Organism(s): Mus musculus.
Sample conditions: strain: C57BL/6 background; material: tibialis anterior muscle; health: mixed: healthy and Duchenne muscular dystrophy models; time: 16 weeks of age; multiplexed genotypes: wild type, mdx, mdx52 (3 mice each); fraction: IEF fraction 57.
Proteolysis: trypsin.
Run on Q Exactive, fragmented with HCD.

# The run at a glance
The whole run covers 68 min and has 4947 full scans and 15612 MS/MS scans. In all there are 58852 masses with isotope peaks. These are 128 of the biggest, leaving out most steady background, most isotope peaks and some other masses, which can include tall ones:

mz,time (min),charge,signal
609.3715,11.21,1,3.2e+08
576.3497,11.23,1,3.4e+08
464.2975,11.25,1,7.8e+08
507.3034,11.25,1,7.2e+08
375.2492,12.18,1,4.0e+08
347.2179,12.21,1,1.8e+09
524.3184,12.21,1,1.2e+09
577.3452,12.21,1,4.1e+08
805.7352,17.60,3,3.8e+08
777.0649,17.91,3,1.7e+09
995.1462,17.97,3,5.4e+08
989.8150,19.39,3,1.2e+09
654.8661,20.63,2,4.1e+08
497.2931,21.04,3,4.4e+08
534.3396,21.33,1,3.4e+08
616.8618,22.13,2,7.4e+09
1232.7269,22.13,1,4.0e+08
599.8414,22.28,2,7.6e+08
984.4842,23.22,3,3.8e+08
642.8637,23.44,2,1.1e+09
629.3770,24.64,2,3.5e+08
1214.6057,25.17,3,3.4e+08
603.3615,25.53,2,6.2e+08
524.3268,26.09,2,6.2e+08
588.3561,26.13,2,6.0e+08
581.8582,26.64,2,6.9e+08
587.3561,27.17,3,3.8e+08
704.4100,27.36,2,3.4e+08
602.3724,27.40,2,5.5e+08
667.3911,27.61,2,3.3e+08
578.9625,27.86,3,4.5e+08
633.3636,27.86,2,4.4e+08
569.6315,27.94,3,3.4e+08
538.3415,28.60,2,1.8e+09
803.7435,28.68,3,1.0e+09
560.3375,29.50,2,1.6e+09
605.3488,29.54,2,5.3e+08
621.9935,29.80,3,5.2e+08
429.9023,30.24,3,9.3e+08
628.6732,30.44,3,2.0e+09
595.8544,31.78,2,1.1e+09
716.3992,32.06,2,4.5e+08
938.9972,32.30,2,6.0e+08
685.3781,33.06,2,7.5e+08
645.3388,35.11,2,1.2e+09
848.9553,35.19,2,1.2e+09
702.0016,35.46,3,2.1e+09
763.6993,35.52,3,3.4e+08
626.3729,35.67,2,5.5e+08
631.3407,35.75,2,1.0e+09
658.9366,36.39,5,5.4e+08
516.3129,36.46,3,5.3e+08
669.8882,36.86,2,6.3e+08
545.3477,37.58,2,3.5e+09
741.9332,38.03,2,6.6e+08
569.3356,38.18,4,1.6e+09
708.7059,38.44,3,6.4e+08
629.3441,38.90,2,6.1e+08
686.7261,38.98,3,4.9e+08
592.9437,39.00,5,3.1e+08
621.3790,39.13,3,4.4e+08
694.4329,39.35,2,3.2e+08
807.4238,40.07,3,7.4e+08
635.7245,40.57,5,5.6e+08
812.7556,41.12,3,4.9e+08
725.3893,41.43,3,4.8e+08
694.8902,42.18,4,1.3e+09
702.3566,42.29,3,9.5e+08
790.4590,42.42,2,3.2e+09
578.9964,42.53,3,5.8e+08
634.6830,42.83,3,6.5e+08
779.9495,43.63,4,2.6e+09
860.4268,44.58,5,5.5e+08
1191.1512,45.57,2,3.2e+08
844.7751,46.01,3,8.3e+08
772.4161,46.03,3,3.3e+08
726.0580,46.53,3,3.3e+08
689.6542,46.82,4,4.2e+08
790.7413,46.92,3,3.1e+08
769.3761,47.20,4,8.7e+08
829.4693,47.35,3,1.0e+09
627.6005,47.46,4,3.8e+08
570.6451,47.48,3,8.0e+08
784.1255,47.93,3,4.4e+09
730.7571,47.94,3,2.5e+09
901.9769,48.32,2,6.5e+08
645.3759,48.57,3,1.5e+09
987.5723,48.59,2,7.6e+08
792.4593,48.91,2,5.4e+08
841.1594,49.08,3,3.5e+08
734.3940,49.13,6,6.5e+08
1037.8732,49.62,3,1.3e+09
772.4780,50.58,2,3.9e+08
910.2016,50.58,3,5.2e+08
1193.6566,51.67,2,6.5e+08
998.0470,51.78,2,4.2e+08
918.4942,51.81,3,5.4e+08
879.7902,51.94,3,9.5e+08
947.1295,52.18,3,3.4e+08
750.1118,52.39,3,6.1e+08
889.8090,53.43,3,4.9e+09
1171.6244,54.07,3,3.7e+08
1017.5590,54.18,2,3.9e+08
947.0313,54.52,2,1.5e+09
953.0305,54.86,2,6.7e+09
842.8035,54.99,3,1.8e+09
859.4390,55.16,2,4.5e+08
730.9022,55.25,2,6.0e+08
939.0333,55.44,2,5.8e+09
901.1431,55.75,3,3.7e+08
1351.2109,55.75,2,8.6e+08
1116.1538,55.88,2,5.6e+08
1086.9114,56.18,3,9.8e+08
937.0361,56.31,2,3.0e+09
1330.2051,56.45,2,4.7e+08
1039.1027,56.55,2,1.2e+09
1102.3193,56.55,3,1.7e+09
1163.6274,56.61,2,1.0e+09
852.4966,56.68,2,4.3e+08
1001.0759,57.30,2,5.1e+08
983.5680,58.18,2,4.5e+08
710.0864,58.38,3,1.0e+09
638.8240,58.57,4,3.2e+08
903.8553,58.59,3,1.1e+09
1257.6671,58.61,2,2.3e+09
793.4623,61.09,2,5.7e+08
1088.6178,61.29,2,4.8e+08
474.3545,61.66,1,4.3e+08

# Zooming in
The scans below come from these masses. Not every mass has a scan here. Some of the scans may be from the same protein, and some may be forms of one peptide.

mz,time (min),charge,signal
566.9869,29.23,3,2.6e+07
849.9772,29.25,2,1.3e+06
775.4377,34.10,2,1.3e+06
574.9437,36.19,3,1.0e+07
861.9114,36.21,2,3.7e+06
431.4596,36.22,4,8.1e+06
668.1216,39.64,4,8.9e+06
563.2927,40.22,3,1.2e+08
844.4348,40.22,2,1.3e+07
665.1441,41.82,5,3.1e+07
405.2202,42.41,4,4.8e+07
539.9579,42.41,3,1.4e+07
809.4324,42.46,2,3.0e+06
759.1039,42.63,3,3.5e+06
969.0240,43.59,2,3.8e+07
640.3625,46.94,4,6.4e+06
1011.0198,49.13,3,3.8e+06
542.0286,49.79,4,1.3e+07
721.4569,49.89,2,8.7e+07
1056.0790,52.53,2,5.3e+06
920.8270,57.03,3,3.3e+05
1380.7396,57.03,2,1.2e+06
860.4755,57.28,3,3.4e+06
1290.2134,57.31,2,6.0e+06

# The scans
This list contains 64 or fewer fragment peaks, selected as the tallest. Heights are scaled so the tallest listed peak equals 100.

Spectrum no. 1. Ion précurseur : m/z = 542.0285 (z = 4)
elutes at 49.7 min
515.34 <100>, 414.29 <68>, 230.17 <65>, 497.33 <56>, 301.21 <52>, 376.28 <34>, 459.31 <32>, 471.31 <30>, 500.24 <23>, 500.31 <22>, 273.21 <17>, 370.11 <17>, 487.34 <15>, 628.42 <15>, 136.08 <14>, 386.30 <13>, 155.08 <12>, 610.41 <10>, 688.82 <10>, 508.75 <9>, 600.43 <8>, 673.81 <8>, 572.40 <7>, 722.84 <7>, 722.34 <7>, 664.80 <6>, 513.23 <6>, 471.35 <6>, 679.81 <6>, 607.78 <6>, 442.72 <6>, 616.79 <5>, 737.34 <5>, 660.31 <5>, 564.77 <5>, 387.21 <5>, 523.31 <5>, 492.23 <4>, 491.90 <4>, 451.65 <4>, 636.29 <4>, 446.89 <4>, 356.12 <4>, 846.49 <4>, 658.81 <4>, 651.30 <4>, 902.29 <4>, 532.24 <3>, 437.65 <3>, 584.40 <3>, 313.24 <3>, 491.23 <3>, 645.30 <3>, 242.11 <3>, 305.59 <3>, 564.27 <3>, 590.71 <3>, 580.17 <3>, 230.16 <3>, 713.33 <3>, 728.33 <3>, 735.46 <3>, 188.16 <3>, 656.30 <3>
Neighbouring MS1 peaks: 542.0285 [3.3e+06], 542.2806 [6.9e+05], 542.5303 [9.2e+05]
Putative peptide: (+229.16)-ALTLPGSSENEYIM(+15.99)K(+229.16) with a calcium ion in place of two protons (+37.947 Da); the site is not settled 0.40; alternatively something else 0.60
From: Exportin-2 (Cse1l, Q9ERK4), if the peptide is right
Peak identities:
- 376.28: y1
- 523.31: y2
- 301.21: b1
- 414.29: b2
- 515.34: b3
- 628.42: b4
- 459.31: y2-CH4SO
- 572.40: y3-CH4SO
- 735.46: y4-CH4SO
- 497.33: b3-H2O
- 610.41: b4-H2O
- 273.21: a1
- 386.30: a2
- 487.34: a3
- 600.43: a4
- 155.08: internal-PG
- 242.11: internal-PGS
- 136.08: imm. Y
- 230.17: whole tag

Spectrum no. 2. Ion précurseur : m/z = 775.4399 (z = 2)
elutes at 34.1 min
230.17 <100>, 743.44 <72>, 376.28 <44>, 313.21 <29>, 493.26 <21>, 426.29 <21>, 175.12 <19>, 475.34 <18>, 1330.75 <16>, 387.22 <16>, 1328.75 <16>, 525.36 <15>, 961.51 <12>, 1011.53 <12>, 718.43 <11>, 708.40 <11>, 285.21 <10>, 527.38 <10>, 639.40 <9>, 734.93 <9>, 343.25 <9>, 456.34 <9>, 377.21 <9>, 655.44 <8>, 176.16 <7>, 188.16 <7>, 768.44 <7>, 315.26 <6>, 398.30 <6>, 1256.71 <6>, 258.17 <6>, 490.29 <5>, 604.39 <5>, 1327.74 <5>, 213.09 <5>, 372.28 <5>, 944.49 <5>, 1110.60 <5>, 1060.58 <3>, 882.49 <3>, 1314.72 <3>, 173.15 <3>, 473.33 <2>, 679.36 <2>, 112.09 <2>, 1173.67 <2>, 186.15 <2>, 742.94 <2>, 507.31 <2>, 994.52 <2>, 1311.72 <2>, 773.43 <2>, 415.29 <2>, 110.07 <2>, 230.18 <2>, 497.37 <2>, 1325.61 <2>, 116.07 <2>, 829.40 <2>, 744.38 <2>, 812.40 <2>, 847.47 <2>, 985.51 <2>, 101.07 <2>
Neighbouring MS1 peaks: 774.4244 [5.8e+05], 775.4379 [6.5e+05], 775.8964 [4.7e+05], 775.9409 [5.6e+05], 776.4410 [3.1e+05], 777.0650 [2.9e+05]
Putative peptide: (+229.16)-M(+15.99)LVNENEVK(+229.16) 0.99
From: Disheveled-associated activator of morphogenesis 1 (Daam1, Q8BPM0)
Peak identities:
- 376.28: y1
- 475.34: y2
- 604.39: y3
- 718.43: y4
- 847.47: y5
- 961.51: y6
- 1060.58: y7
- 1173.67: y8
- 377.21: b1
- 490.29: b2
- 944.49: y6-NH3
- 426.29: b2-CH4SO
- 525.36: b3-CH4SO
- 639.40: b4-CH4SO
- 768.44: b5-CH4SO
- 882.49: b6-CH4SO
- 1011.53: b7-CH4SO
- 1110.60: b8-CH4SO
- 743.44: parent-CH4SO++
- 230.17: whole tag

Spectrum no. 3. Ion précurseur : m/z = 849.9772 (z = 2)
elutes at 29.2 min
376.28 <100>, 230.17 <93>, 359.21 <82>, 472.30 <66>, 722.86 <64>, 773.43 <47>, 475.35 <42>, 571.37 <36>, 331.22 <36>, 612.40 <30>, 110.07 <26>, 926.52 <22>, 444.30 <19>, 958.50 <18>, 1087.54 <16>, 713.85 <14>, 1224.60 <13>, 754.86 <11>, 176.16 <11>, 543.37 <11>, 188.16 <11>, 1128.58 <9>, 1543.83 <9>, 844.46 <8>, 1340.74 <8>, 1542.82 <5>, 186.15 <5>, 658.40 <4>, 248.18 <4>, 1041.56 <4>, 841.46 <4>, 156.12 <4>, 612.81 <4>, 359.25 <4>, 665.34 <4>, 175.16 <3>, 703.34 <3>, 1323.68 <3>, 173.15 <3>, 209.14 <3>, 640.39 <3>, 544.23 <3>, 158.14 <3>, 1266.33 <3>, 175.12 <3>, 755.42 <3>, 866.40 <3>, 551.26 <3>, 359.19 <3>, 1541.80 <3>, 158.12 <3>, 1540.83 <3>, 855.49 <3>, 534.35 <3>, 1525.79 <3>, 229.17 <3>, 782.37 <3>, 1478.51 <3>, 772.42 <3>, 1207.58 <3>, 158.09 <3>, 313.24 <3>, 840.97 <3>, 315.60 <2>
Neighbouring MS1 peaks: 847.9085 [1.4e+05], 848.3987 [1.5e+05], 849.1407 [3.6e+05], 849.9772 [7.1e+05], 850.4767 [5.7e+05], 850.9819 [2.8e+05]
Putative peptide: (+229.16)-ELVSDANQ(+0.98)HVK(+229.16) 0.99
From: Serine/threonine-protein phosphatase 2A 65 kDa regulatory subunit A alpha isoform (Ppp2r1a, Q76MZ3)
Peak identities:
- 376.28: y1
- 475.35: y2
- 612.40: y3
- 855.49: y5
- 926.52: y6
- 1041.56: y7
- 1128.58: y8
- 1340.74: y10
- 359.21: b1
- 472.30: b2
- 571.37: b3
- 658.40: b4
- 773.43: b5
- 844.46: b6
- 958.50: b7
- 1087.54: b8
- 1224.60: b9
- 612.81: b9++
- 1323.68: b10
- 359.25: y1-NH3
- 640.39: b4-H2O
- 755.42: b5-H2O
- 1207.58: b9-NH3
- 331.22: a1
- 444.30: a2
- 543.37: a3
- 840.97: parent-H2O++
- 841.46: parent-NH3++
- 110.07: imm. H
- 230.17: whole tag

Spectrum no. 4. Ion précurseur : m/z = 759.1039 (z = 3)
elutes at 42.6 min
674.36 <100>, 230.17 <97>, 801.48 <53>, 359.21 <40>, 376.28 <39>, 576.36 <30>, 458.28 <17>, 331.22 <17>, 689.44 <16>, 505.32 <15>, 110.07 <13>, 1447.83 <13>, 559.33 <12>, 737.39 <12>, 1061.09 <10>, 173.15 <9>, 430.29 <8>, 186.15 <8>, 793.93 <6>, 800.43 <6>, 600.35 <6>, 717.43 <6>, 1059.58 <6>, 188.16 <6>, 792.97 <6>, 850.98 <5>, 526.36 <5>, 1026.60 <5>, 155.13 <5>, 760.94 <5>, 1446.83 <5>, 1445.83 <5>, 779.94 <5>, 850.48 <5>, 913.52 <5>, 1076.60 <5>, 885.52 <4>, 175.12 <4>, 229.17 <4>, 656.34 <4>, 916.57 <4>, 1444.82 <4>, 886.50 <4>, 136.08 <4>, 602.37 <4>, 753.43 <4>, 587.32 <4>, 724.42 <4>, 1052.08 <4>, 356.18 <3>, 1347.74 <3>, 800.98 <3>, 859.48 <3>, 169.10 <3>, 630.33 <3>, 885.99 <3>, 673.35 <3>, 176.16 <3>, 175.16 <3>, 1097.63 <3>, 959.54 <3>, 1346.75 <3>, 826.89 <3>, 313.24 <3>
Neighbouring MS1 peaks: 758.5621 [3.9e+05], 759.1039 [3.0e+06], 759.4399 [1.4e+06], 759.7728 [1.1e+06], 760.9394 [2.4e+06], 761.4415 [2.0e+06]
Putative peptide: (+229.16)-EVTDPAK(+229.16)C(+57.02)NLLAEK(+229.16) 0.99
From: Alpha-2-HS-glycoprotein (Ahsg, P29699)
Peak identities:
- 376.28: y1
- 505.32: y2
- 576.36: y3
- 689.44: y4
- 916.57: y6
- 1076.60: y7
- 717.43: y8++
- 801.48: y10++
- 359.21: b1
- 458.28: b2
- 559.33: b3
- 674.36: b4
- 600.35: b7++
- 737.39: b9++
- 793.93: b10++
- 850.48: b11++
- 885.99: b12++
- 1059.58: y7-NH3
- 792.97: y10-NH3++
- 656.34: b4-H2O
- 331.22: a1
- 430.29: a2
- 753.43: parent-NH3+++
- 169.10: internal-PA
- 526.36: internal-PAK(+229.16)
- 800.43: internal-PAK(+229.16)C(+57.02)N
- 913.52: internal-PAK(+229.16)C(+57.02)NL
- 230.17: whole tag
- 850.98: b11++ isotope

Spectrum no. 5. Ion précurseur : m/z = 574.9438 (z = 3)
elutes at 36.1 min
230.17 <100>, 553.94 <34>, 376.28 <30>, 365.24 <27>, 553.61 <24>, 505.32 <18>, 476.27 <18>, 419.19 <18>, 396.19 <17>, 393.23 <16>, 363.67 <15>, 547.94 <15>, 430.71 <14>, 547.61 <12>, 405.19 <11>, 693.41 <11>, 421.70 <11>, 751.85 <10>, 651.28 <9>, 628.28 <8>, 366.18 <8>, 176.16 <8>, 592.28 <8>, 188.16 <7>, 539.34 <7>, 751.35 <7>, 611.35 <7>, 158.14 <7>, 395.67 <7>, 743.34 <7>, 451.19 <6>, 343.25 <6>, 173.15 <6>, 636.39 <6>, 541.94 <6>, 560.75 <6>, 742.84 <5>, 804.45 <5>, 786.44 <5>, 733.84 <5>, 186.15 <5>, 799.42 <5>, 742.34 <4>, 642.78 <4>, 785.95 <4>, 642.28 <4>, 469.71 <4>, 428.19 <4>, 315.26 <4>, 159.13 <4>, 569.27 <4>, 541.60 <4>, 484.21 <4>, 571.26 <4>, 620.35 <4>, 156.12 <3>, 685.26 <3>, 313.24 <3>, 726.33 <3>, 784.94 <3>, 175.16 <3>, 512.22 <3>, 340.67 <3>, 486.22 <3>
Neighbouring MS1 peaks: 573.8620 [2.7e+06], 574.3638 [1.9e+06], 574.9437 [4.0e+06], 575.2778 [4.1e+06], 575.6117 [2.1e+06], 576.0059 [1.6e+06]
Putative peptide: (+229.16)-YM(+15.99)PPEEGPYK(+229.16) with a calcium ion in place of two protons (+37.947 Da); the site is not settled 0.85; alternatively something else 0.15
From: Filamin-C (Flnc, Q8VHX6)
Peak identities:
- 376.28: y1
- 539.34: y2
- 636.39: y3
- 693.41: y4
- 430.71: y5++
- 592.28: y8++
- 393.23: b1
- 421.70: y5-H2O++
- 486.22: y6-H2O++
- 476.27: b2-CH4SO
- 799.42: b5-CH4SO
- 365.24: a1
- 553.61: parent-CH4SO+++
- 230.17: whole tag
- 553.94: parent-CH4SO+++ isotope

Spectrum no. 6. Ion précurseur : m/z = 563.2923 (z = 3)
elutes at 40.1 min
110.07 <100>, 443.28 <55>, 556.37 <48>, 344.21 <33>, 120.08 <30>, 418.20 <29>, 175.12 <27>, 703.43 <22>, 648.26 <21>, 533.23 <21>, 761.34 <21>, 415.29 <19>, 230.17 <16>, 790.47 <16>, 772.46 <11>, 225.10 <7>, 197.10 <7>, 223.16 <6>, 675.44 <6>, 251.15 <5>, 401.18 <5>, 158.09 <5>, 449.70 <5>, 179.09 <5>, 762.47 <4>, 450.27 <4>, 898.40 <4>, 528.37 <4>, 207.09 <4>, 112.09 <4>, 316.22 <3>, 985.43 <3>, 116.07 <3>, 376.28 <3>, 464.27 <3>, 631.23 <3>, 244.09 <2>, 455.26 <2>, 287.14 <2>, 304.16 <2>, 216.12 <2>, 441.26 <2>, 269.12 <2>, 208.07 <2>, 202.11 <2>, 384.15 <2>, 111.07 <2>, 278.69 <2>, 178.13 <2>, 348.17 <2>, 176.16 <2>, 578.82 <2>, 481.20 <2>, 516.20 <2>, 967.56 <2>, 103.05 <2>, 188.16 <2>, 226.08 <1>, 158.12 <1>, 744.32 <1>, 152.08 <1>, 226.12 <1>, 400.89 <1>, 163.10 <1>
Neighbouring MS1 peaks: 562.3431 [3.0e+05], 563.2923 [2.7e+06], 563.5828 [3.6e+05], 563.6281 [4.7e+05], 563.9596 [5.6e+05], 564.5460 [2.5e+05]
Putative peptide: (+229.16)-NVLFSHLDDNER 0.99
From: cAMP-dependent protein kinase type I-alpha regulatory subunit (Prkar1a, Q9DBC7) (or a close relative)
Peak identities:
- 175.12: y1
- 304.16: y2
- 418.20: y3
- 533.23: y4
- 648.26: y5
- 761.34: y6
- 898.40: y7
- 449.70: y7++
- 985.43: y8
- 344.21: b1
- 443.28: b2
- 556.37: b3
- 703.43: b4
- 790.47: b5
- 464.27: b6++
- 158.09: y1-NH3
- 287.14: y2-NH3
- 401.18: y3-NH3
- 516.20: y4-NH3
- 631.23: y5-NH3
- 744.32: y6-NH3
- 772.46: b5-H2O
- 455.26: b6-H2O++
- 316.22: a1
- 415.29: a2
- 528.37: a3
- 675.44: a4
- 762.47: a5
- 197.10: internal-SH-CO
- 207.09: internal-SH-H2O
- 223.16: internal-HL-CO
- 225.10: internal-SH
- 226.08: internal-NE-H2O
- 244.09: internal-NE
- 251.15: internal-HL
- 481.20: internal-HLDD
- 110.07: imm. H
- 112.09: imm. R-NH3
- 120.08: imm. F
- 230.17: whole tag

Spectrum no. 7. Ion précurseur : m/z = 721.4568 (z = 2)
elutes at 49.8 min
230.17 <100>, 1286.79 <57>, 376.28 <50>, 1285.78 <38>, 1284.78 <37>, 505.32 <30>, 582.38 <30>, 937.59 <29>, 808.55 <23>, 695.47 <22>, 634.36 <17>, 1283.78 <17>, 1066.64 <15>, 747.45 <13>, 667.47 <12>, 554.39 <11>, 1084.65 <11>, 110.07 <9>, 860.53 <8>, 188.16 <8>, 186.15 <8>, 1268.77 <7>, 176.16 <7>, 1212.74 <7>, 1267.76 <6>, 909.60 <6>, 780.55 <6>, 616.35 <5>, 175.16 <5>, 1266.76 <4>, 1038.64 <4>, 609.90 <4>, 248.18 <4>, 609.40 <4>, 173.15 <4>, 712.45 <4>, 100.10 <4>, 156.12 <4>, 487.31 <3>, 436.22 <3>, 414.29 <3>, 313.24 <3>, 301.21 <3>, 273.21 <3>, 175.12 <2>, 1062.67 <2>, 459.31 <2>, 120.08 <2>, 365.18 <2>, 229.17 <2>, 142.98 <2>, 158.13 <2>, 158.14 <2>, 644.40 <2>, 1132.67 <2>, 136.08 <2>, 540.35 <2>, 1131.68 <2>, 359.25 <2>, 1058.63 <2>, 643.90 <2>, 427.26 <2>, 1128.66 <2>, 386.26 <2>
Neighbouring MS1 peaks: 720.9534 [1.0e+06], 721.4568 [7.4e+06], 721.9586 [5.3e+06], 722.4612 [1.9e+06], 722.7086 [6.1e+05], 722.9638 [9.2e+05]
Putative peptide: (+229.16)-VRPLLEEK(+229.16) 0.85; alternatively something else 0.15
From: Stefin-2 (Stfa2, P35174)
Peak identities:
- 376.28: y1
- 505.32: y2
- 634.36: y3
- 747.45: y4
- 860.53: y5
- 582.38: b3
- 695.47: b4
- 808.55: b5
- 937.59: b6
- 1066.64: b7
- 359.25: y1-NH3
- 487.31: y2-H2O
- 616.35: y3-H2O
- 554.39: a3
- 909.60: a6
- 1038.64: a7
- 712.45: parent-H2O++
- 230.17: whole tag

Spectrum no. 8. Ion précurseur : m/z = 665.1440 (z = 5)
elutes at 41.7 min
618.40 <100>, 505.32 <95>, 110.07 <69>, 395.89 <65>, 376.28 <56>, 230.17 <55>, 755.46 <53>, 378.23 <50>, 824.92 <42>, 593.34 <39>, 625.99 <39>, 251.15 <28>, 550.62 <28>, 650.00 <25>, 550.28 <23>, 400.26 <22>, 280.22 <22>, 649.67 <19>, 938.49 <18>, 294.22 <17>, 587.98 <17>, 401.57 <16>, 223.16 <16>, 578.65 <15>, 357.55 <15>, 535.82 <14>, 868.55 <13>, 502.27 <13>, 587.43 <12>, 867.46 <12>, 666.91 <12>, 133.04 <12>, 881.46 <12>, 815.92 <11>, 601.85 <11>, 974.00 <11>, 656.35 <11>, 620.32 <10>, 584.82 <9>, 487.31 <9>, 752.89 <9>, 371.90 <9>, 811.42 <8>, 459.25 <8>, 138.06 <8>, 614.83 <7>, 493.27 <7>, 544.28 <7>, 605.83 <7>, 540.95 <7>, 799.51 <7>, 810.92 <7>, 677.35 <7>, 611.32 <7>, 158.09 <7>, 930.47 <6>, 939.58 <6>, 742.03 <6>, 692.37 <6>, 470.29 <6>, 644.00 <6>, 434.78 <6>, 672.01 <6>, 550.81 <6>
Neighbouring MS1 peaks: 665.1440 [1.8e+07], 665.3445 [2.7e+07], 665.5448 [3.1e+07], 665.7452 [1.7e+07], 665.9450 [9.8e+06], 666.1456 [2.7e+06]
Putative peptide: (+229.16)-K(+229.16)PDRDDW(+3.99)ESGLNAM(+15.99)EC(+57.02)ALHLEK(+229.16) 0.85; alternatively something else 0.15
From: Ferritin heavy chain (Fth1, P09528)
Peak identities:
- 376.28: y1
- 505.32: y2
- 618.40: y3
- 755.46: y4
- 378.23: y4++
- 868.55: y5
- 434.78: y5++
- 939.58: y6
- 470.29: y6++
- 614.83: y8++
- 587.43: b1
- 294.22: b1++
- 799.51: b3
- 400.26: b3++
- 535.82: b5++
- 357.55: b5+++
- 593.34: b6++
- 395.89: b6+++
- 459.25: b7+++
- 752.89: b8++
- 502.27: b8+++
- 824.92: b10++
- 550.28: b10+++
- 881.46: b11++
- 587.98: b11+++
- 938.49: b12++
- 625.99: b12+++
- 974.00: b13++
- 649.67: b13+++
- 487.31: y2-H2O
- 605.83: y8-H2O++
- 584.82: b6-NH3++
- 815.92: b10-H2O++
- 223.16: internal-LH-CO
- 251.15: internal-LH
- 110.07: imm. H
- 133.04: imm. C(cam)
- 230.17: whole tag
- 550.62: b10+++ isotope
- 650.00: b13+++ isotope

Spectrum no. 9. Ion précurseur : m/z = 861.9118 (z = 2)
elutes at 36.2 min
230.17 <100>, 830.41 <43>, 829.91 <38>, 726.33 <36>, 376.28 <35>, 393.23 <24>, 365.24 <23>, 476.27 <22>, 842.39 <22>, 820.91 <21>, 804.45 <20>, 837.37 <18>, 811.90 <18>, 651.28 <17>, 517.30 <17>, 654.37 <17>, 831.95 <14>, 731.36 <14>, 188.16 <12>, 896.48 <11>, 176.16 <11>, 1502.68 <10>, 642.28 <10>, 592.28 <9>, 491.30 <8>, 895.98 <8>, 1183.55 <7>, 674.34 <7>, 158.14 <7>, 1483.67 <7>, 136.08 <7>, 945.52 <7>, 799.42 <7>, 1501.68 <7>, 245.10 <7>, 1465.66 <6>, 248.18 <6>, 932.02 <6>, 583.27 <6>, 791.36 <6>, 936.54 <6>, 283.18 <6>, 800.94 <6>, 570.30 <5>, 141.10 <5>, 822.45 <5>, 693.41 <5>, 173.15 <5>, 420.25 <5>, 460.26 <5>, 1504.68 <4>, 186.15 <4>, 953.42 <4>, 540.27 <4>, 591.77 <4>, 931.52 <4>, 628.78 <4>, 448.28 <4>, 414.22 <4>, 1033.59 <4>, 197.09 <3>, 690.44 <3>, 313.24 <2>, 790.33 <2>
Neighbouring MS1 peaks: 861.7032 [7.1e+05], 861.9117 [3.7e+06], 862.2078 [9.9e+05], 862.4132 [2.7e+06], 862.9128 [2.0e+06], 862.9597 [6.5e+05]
The same neutral mass as scan 5, in a different charge state and at about the same time. A modification may sit on another residue here, which would move the fragments between the two sites. The peaks in common include that scan's b1, y1, y4 and y8++.
Putative peptide: (+229.16)-YM(+15.99)PPEEGPYK(+229.16), carrying a calcium ion in place of two protons (+37.947 Da) at an undetermined site 0.90
From: Filamin-C (Flnc, Q8VHX6)
Peak identities:
- 376.28: y1
- 693.41: y4
- 822.45: y5
- 1183.55: y8
- 592.28: y8++
- 393.23: b1
- 540.27: b2
- 804.45: y5-H2O
- 583.27: y8-H2O++
- 476.27: b2-CH4SO
- 837.37: b5-CH4SO
- 365.24: a1
- 829.91: parent-CH4SO++
- 136.08: imm. Y
- 230.17: whole tag
- 830.41: parent-CH4SO++ isotope

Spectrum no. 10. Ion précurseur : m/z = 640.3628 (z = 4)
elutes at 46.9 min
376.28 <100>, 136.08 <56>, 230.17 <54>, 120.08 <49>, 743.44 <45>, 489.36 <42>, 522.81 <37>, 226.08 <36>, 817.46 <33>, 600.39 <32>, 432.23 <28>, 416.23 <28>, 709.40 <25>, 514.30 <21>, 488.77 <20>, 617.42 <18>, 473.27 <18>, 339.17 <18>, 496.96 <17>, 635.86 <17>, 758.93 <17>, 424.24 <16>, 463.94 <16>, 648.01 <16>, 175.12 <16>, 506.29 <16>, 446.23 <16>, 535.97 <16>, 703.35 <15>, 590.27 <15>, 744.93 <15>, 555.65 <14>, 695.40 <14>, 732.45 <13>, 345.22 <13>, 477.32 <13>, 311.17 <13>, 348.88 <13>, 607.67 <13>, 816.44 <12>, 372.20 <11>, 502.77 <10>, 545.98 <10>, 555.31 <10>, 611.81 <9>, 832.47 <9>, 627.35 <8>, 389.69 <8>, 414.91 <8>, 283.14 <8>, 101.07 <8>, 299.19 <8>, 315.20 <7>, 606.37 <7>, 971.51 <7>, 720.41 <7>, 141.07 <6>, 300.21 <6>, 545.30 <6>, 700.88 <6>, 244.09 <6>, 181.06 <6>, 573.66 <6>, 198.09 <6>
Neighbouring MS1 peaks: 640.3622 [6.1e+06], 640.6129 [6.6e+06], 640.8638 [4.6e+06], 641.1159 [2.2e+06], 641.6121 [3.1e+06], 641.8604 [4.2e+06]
Putative peptide: (+229.16)-ADK(+229.16)RDPEFVFYDQLK(+229.16) 0.99
From: BOS complex subunit NCLN (Ncln, Q8VCM8)
Peak identities:
- 376.28: y1
- 489.36: y2
- 617.42: y3
- 732.45: y4
- 416.23: b2
- 522.81: b5++
- 348.88: b5+++
- 635.86: b7++
- 424.24: b7+++
- 709.40: b8++
- 473.27: b8+++
- 758.93: b9++
- 506.29: b9+++
- 832.47: b10++
- 555.31: b10+++
- 971.51: b12++
- 648.01: b12+++
- 600.39: y3-NH3
- 514.30: b5-NH3++
- 627.35: b7-NH3++
- 700.88: b8-NH3++
- 244.09: internal-DQ
- 101.07: imm. Q
- 120.08: imm. F
- 136.08: imm. Y
- 230.17: whole tag
- 555.65: b10+++ isotope

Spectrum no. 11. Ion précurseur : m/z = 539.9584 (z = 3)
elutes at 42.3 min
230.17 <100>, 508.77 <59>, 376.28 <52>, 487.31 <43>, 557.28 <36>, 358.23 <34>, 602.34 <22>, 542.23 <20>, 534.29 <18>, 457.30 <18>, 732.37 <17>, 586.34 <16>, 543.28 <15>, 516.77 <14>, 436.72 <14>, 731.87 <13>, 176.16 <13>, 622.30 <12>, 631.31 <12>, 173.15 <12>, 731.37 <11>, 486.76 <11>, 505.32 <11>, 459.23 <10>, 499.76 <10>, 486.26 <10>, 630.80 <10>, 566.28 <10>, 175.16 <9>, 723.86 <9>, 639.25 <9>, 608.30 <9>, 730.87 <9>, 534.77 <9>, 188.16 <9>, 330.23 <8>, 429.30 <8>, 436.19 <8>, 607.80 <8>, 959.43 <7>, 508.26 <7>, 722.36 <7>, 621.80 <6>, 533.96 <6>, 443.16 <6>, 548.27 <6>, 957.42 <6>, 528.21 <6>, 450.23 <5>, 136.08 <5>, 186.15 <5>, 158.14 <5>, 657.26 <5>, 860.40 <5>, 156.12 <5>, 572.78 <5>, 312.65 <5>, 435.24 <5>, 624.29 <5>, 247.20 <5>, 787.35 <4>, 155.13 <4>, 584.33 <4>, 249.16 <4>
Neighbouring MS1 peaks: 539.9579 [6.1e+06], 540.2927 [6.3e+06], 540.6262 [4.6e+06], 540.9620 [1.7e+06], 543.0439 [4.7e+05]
Putative peptide: (+229.16)-QVEYLVNEK(+229.16) + a calcium ion in place of two protons (+37.947 Da) (site open) 0.90
From: Aspartate aminotransferase, cytoplasmic (Got1, P05201)
Peak identities:
- 376.28: y1
- 505.32: y2
- 358.23: b1
- 457.30: b2
- 624.29: b3
- 787.35: b4
- 487.31: y2-H2O
- 602.34: y3-NH3
- 330.23: a1
- 429.30: a2
- 533.96: parent-H2O+++
- 136.08: imm. Y
- 230.17: whole tag

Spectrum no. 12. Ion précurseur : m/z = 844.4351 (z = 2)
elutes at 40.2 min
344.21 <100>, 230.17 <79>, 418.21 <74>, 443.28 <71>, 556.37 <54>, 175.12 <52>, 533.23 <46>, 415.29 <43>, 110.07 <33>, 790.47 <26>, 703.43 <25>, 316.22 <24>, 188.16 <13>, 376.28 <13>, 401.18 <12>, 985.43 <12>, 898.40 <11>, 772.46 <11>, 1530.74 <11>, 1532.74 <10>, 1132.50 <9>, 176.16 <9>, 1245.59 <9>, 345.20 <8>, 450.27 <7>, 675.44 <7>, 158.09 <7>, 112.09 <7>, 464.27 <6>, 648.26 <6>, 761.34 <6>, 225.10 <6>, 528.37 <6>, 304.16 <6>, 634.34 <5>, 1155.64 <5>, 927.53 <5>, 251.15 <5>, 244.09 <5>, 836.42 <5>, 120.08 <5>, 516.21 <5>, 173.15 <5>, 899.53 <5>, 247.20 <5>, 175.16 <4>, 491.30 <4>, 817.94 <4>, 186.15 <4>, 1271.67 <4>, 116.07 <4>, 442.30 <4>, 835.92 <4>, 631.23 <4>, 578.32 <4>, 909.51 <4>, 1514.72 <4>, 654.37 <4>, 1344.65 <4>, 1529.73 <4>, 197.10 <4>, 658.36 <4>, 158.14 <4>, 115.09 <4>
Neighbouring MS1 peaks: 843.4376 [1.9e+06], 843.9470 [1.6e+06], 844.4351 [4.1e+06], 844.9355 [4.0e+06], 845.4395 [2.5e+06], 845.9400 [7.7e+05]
Same neutral mass as scan 6, at another charge and at about the same time. Recurring here: that scan's y1, y2, y3, y4, y5, y6, y7 and y8.
Putative peptide: (+229.16)-NVLFSHLDDNER 0.99
From: cAMP-dependent protein kinase type I-alpha regulatory subunit (Prkar1a, Q9DBC7) (or a close relative)
Peak identities:
- 175.12: y1
- 304.16: y2
- 418.21: y3
- 533.23: y4
- 648.26: y5
- 761.34: y6
- 898.40: y7
- 985.43: y8
- 1132.50: y9
- 1245.59: y10
- 1344.65: y11
- 344.21: b1
- 443.28: b2
- 556.37: b3
- 703.43: b4
- 790.47: b5
- 927.53: b6
- 464.27: b6++
- 1155.64: b8
- 578.32: b8++
- 158.09: y1-NH3
- 401.18: y3-NH3
- 516.21: y4-NH3
- 631.23: y5-NH3
- 772.46: b5-H2O
- 909.51: b6-H2O
- 316.22: a1
- 415.29: a2
- 528.37: a3
- 675.44: a4
- 899.53: a6
- 835.92: parent-NH3++
- 197.10: internal-SH-CO
- 225.10: internal-SH
- 244.09: internal-NE
- 251.15: internal-HL
- 110.07: imm. H
- 112.09: imm. R-NH3
- 120.08: imm. F
- 230.17: whole tag
- 836.42: parent-NH3++ isotope

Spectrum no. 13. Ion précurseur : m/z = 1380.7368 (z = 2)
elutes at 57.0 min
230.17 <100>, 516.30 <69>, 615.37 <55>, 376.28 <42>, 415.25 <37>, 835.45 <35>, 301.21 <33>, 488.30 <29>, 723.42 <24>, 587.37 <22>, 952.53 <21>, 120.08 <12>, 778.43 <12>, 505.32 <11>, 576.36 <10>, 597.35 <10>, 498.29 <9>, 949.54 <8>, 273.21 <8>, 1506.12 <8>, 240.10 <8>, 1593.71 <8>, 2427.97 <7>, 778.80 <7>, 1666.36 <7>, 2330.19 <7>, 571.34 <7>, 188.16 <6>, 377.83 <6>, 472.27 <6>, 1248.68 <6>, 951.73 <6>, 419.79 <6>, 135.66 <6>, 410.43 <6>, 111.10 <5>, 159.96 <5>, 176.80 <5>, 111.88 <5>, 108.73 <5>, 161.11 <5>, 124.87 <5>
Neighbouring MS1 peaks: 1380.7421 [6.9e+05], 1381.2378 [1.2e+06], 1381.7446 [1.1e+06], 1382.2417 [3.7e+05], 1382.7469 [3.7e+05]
Putative peptide: (+229.16)-ANTVYGLGFASEQQLTQFAEK(+229.16) 0.99
From: Homer protein homolog 3 (Homer3, Q99JP6)
Peak identities:
- 376.28: y1
- 505.32: y2
- 576.36: y3
- 723.42: y4
- 952.53: y6
- 301.21: b1
- 415.25: b2
- 516.30: b3
- 615.37: b4
- 778.43: b5
- 835.45: b6
- 498.29: b3-H2O
- 597.35: b4-H2O
- 273.21: a1
- 488.30: a3
- 587.37: a4
- 120.08: imm. F
- 230.17: whole tag

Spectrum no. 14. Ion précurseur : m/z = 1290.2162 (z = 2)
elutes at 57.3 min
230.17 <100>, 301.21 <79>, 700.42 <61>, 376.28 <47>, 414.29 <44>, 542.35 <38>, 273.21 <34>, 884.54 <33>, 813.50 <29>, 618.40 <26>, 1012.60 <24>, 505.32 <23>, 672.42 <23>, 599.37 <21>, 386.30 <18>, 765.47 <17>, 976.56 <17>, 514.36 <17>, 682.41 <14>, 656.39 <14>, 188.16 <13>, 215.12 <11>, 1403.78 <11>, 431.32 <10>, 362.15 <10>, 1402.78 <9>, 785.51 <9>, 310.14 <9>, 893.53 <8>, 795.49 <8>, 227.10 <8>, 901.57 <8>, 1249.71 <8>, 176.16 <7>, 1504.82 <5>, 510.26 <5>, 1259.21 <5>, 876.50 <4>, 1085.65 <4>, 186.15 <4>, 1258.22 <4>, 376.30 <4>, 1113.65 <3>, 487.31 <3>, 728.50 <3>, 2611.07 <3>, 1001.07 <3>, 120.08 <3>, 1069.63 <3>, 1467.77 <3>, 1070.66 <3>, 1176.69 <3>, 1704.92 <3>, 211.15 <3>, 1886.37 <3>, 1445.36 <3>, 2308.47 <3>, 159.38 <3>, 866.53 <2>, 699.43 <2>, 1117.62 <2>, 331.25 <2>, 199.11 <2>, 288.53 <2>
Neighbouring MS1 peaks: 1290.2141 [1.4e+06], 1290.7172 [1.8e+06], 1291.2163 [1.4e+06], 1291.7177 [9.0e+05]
Putative peptide: (+229.16)-ALQGTIAQTPETVM(+15.99)QFLEK(+229.16) 0.99
From: Mitochondrial intermediate peptidase (Mipep, A6H611)
Peak identities:
- 376.28: y1
- 505.32: y2
- 618.40: y3
- 765.47: y4
- 893.53: y5
- 301.21: b1
- 414.29: b2
- 542.35: b3
- 599.37: b4
- 700.42: b5
- 813.50: b6
- 884.54: b7
- 1012.60: b8
- 1113.65: b9
- 487.31: y2-H2O
- 876.50: y5-NH3
- 976.56: y6-CH4SO
- 1176.69: y8-CH4SO
- 1402.78: y10-CH4SO
- 682.41: b5-H2O
- 795.49: b6-H2O
- 866.53: b7-H2O
- 273.21: a1
- 386.30: a2
- 514.36: a3
- 672.42: a5
- 785.51: a6
- 1085.65: a9
- 1258.22: parent-CH4SO++
- 199.11: internal-TP
- 227.10: internal-PE
- 120.08: imm. F
- 230.17: whole tag
- 1403.78: y10-CH4SO isotope

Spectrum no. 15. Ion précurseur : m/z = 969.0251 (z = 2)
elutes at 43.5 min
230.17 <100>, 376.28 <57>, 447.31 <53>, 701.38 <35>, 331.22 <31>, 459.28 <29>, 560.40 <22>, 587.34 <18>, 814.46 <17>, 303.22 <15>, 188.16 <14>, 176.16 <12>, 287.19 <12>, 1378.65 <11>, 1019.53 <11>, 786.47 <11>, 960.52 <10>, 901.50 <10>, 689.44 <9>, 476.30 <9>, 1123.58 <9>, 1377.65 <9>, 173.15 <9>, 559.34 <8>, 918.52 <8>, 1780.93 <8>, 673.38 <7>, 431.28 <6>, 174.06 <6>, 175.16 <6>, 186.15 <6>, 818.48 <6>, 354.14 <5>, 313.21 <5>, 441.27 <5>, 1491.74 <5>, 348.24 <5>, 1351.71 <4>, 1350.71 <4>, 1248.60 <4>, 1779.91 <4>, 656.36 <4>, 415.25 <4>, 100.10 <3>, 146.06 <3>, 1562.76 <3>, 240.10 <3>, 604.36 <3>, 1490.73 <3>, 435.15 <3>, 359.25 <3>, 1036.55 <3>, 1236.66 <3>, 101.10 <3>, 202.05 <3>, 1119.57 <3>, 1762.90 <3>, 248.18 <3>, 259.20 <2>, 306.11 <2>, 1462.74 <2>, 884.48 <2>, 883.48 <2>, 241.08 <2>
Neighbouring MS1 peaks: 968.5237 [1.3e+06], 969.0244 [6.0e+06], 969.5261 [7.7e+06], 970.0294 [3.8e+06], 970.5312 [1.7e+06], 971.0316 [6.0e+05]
Putative peptide: (+229.16)-TQQNLSW(+31.99)EEIAK(+229.16) 0.90
From: 2-methoxy-6-polyprenyl-1,4-benzoquinol methylase, mitochondrial (Coq5, Q9CXI0)
Peak identities:
- 376.28: y1
- 447.31: y2
- 560.40: y3
- 689.44: y4
- 818.48: y5
- 1036.55: y6
- 1123.58: y7
- 1236.66: y8
- 1350.71: y9
- 331.22: b1
- 459.28: b2
- 587.34: b3
- 701.38: b4
- 814.46: b5
- 901.50: b6
- 1119.57: b7
- 1248.60: b8
- 1377.65: b9
- 1490.73: b10
- 359.25: y1-NH3
- 1019.53: y6-NH3
- 441.27: b2-H2O
- 883.48: b6-H2O
- 303.22: a1
- 431.28: a2
- 559.34: a3
- 673.38: a4
- 786.47: a5
- 1462.74: a10
- 960.52: parent-NH3++
- 306.11: internal-SW(+31.99)
- 435.15: internal-SW(+31.99)E
- 230.17: whole tag
- 1351.71: y9 isotope
- 1378.65: b9 isotope
- 1491.74: b10 isotope

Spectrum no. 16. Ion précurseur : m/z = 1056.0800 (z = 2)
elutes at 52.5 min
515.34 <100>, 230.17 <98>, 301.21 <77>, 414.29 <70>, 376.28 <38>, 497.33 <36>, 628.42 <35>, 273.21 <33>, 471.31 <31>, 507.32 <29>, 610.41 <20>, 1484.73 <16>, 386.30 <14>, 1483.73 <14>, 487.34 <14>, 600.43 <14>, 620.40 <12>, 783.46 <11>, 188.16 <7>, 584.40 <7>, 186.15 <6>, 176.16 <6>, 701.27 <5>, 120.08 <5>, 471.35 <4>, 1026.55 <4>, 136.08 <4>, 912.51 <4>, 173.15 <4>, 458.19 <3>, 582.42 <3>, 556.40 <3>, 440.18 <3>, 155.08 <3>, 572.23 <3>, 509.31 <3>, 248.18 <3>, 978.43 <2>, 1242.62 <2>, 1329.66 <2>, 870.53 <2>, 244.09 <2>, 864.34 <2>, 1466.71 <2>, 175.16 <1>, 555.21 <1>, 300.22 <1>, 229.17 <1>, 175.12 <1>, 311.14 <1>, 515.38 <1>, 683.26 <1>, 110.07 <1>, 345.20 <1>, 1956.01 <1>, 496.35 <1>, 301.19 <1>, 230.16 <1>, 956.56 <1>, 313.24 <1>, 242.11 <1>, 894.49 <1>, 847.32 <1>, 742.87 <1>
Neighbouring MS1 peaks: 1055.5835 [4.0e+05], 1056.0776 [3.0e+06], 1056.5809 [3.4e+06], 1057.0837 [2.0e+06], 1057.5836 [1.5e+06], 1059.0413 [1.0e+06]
Putative peptide: (+229.16)-ALTLPGSSENEYIMK(+229.16) 0.99
From: Exportin-2 (Cse1l, Q9ERK4)
Peak identities:
- 376.28: y1
- 507.32: y2
- 620.40: y3
- 783.46: y4
- 912.51: y5
- 1026.55: y6
- 1242.62: y8
- 1329.66: y9
- 1483.73: y11
- 301.21: b1
- 414.29: b2
- 515.34: b3
- 628.42: b4
- 956.56: b8
- 894.49: y5-H2O
- 1466.71: y11-NH3
- 497.33: b3-H2O
- 610.41: b4-H2O
- 273.21: a1
- 386.30: a2
- 487.34: a3
- 600.43: a4
- 155.08: internal-PG
- 242.11: internal-PGS
- 244.09: internal-EN
- 458.19: internal-PGSSE
- 572.23: internal-PGSSEN
- 136.08: imm. Y
- 230.17: whole tag
- 1484.73: y11 isotope

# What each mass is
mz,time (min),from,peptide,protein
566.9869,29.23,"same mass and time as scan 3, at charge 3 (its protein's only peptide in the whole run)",(+229.16)-ELVSDANQ(+0.98)HVK(+229.16),Ppp2r1a (rests on one peptide)
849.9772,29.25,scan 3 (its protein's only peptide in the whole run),(+229.16)-ELVSDANQ(+0.98)HVK(+229.16),Ppp2r1a (rests on one peptide)
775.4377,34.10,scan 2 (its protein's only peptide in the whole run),(+229.16)-M(+15.99)LVNENEVK(+229.16),Daam1 (rests on one peptide)
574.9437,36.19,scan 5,"(+229.16)-YM(+15.99)PPEEGPYK(+229.16), carrying a calcium ion in place of two protons (+37.947 Da) at an undetermined site",Flnc
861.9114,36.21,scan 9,"(+229.16)-YM(+15.99)PPEEGPYK(+229.16) and a calcium ion in place of two protons (+37.947 Da), position not fixed by the fragments",Flnc
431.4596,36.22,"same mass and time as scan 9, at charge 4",(+229.16)-YM(+15.99)PPEEGPYK(+229.16) + a calcium ion in place of two protons (+37.947 Da) (site open),Flnc
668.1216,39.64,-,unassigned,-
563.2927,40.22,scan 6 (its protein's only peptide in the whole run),(+229.16)-NVLFSHLDDNER,Prkar1a (or a close relative) (rests on one peptide)
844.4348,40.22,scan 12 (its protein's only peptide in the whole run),(+229.16)-NVLFSHLDDNER,Prkar1a (or a close relative) (rests on one peptide)
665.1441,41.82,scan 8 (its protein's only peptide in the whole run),(+229.16)-K(+229.16)PDRDDW(+3.99)ESGLNAM(+15.99)EC(+57.02)ALHLEK(+229.16),Fth1 (rests on one peptide)
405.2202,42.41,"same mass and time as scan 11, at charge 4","(+229.16)-QVEYLVNEK(+229.16) and a calcium ion in place of two protons (+37.947 Da), position not fixed by the fragments",Got1
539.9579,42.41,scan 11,"(+229.16)-QVEYLVNEK(+229.16) and a calcium ion in place of two protons (+37.947 Da), position not fixed by the fragments",Got1
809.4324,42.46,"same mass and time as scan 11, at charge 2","(+229.16)-QVEYLVNEK(+229.16) plus a calcium ion in place of two protons (+37.947 Da), site not determined",Got1
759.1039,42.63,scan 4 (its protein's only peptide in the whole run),(+229.16)-EVTDPAK(+229.16)C(+57.02)NLLAEK(+229.16),Ahsg (rests on one peptide)
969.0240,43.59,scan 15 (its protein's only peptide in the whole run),(+229.16)-TQQNLSW(+31.99)EEIAK(+229.16),Coq5 (rests on one peptide)
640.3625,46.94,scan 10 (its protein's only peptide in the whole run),(+229.16)-ADK(+229.16)RDPEFVFYDQLK(+229.16),Ncln (rests on one peptide)
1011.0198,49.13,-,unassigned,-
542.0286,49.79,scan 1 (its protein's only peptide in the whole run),(+229.16)-ALTLPGSSENEYIM(+15.99)K(+229.16) with a calcium ion in place of two protons (+37.947 Da) (unlocalised) (only a guess),"Cse1l, if the peptide is right (rests on one peptide)"
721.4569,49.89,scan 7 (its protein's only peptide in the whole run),(+229.16)-VRPLLEEK(+229.16),Stfa2 (rests on one peptide)
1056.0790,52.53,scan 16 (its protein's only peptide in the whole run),(+229.16)-ALTLPGSSENEYIMK(+229.16),Cse1l (rests on one peptide)
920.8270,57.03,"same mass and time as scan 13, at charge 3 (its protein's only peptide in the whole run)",(+229.16)-ANTVYGLGFASEQQLTQFAEK(+229.16),Homer3 (rests on one peptide)
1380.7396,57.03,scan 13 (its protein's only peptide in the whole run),(+229.16)-ANTVYGLGFASEQQLTQFAEK(+229.16),Homer3 (rests on one peptide)
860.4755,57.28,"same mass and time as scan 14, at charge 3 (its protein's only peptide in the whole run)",(+229.16)-ALQGTIAQTPETVM(+15.99)QFLEK(+229.16),Mipep (rests on one peptide)
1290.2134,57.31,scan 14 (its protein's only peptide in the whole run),(+229.16)-ALQGTIAQTPETVM(+15.99)QFLEK(+229.16),Mipep (rests on one peptide)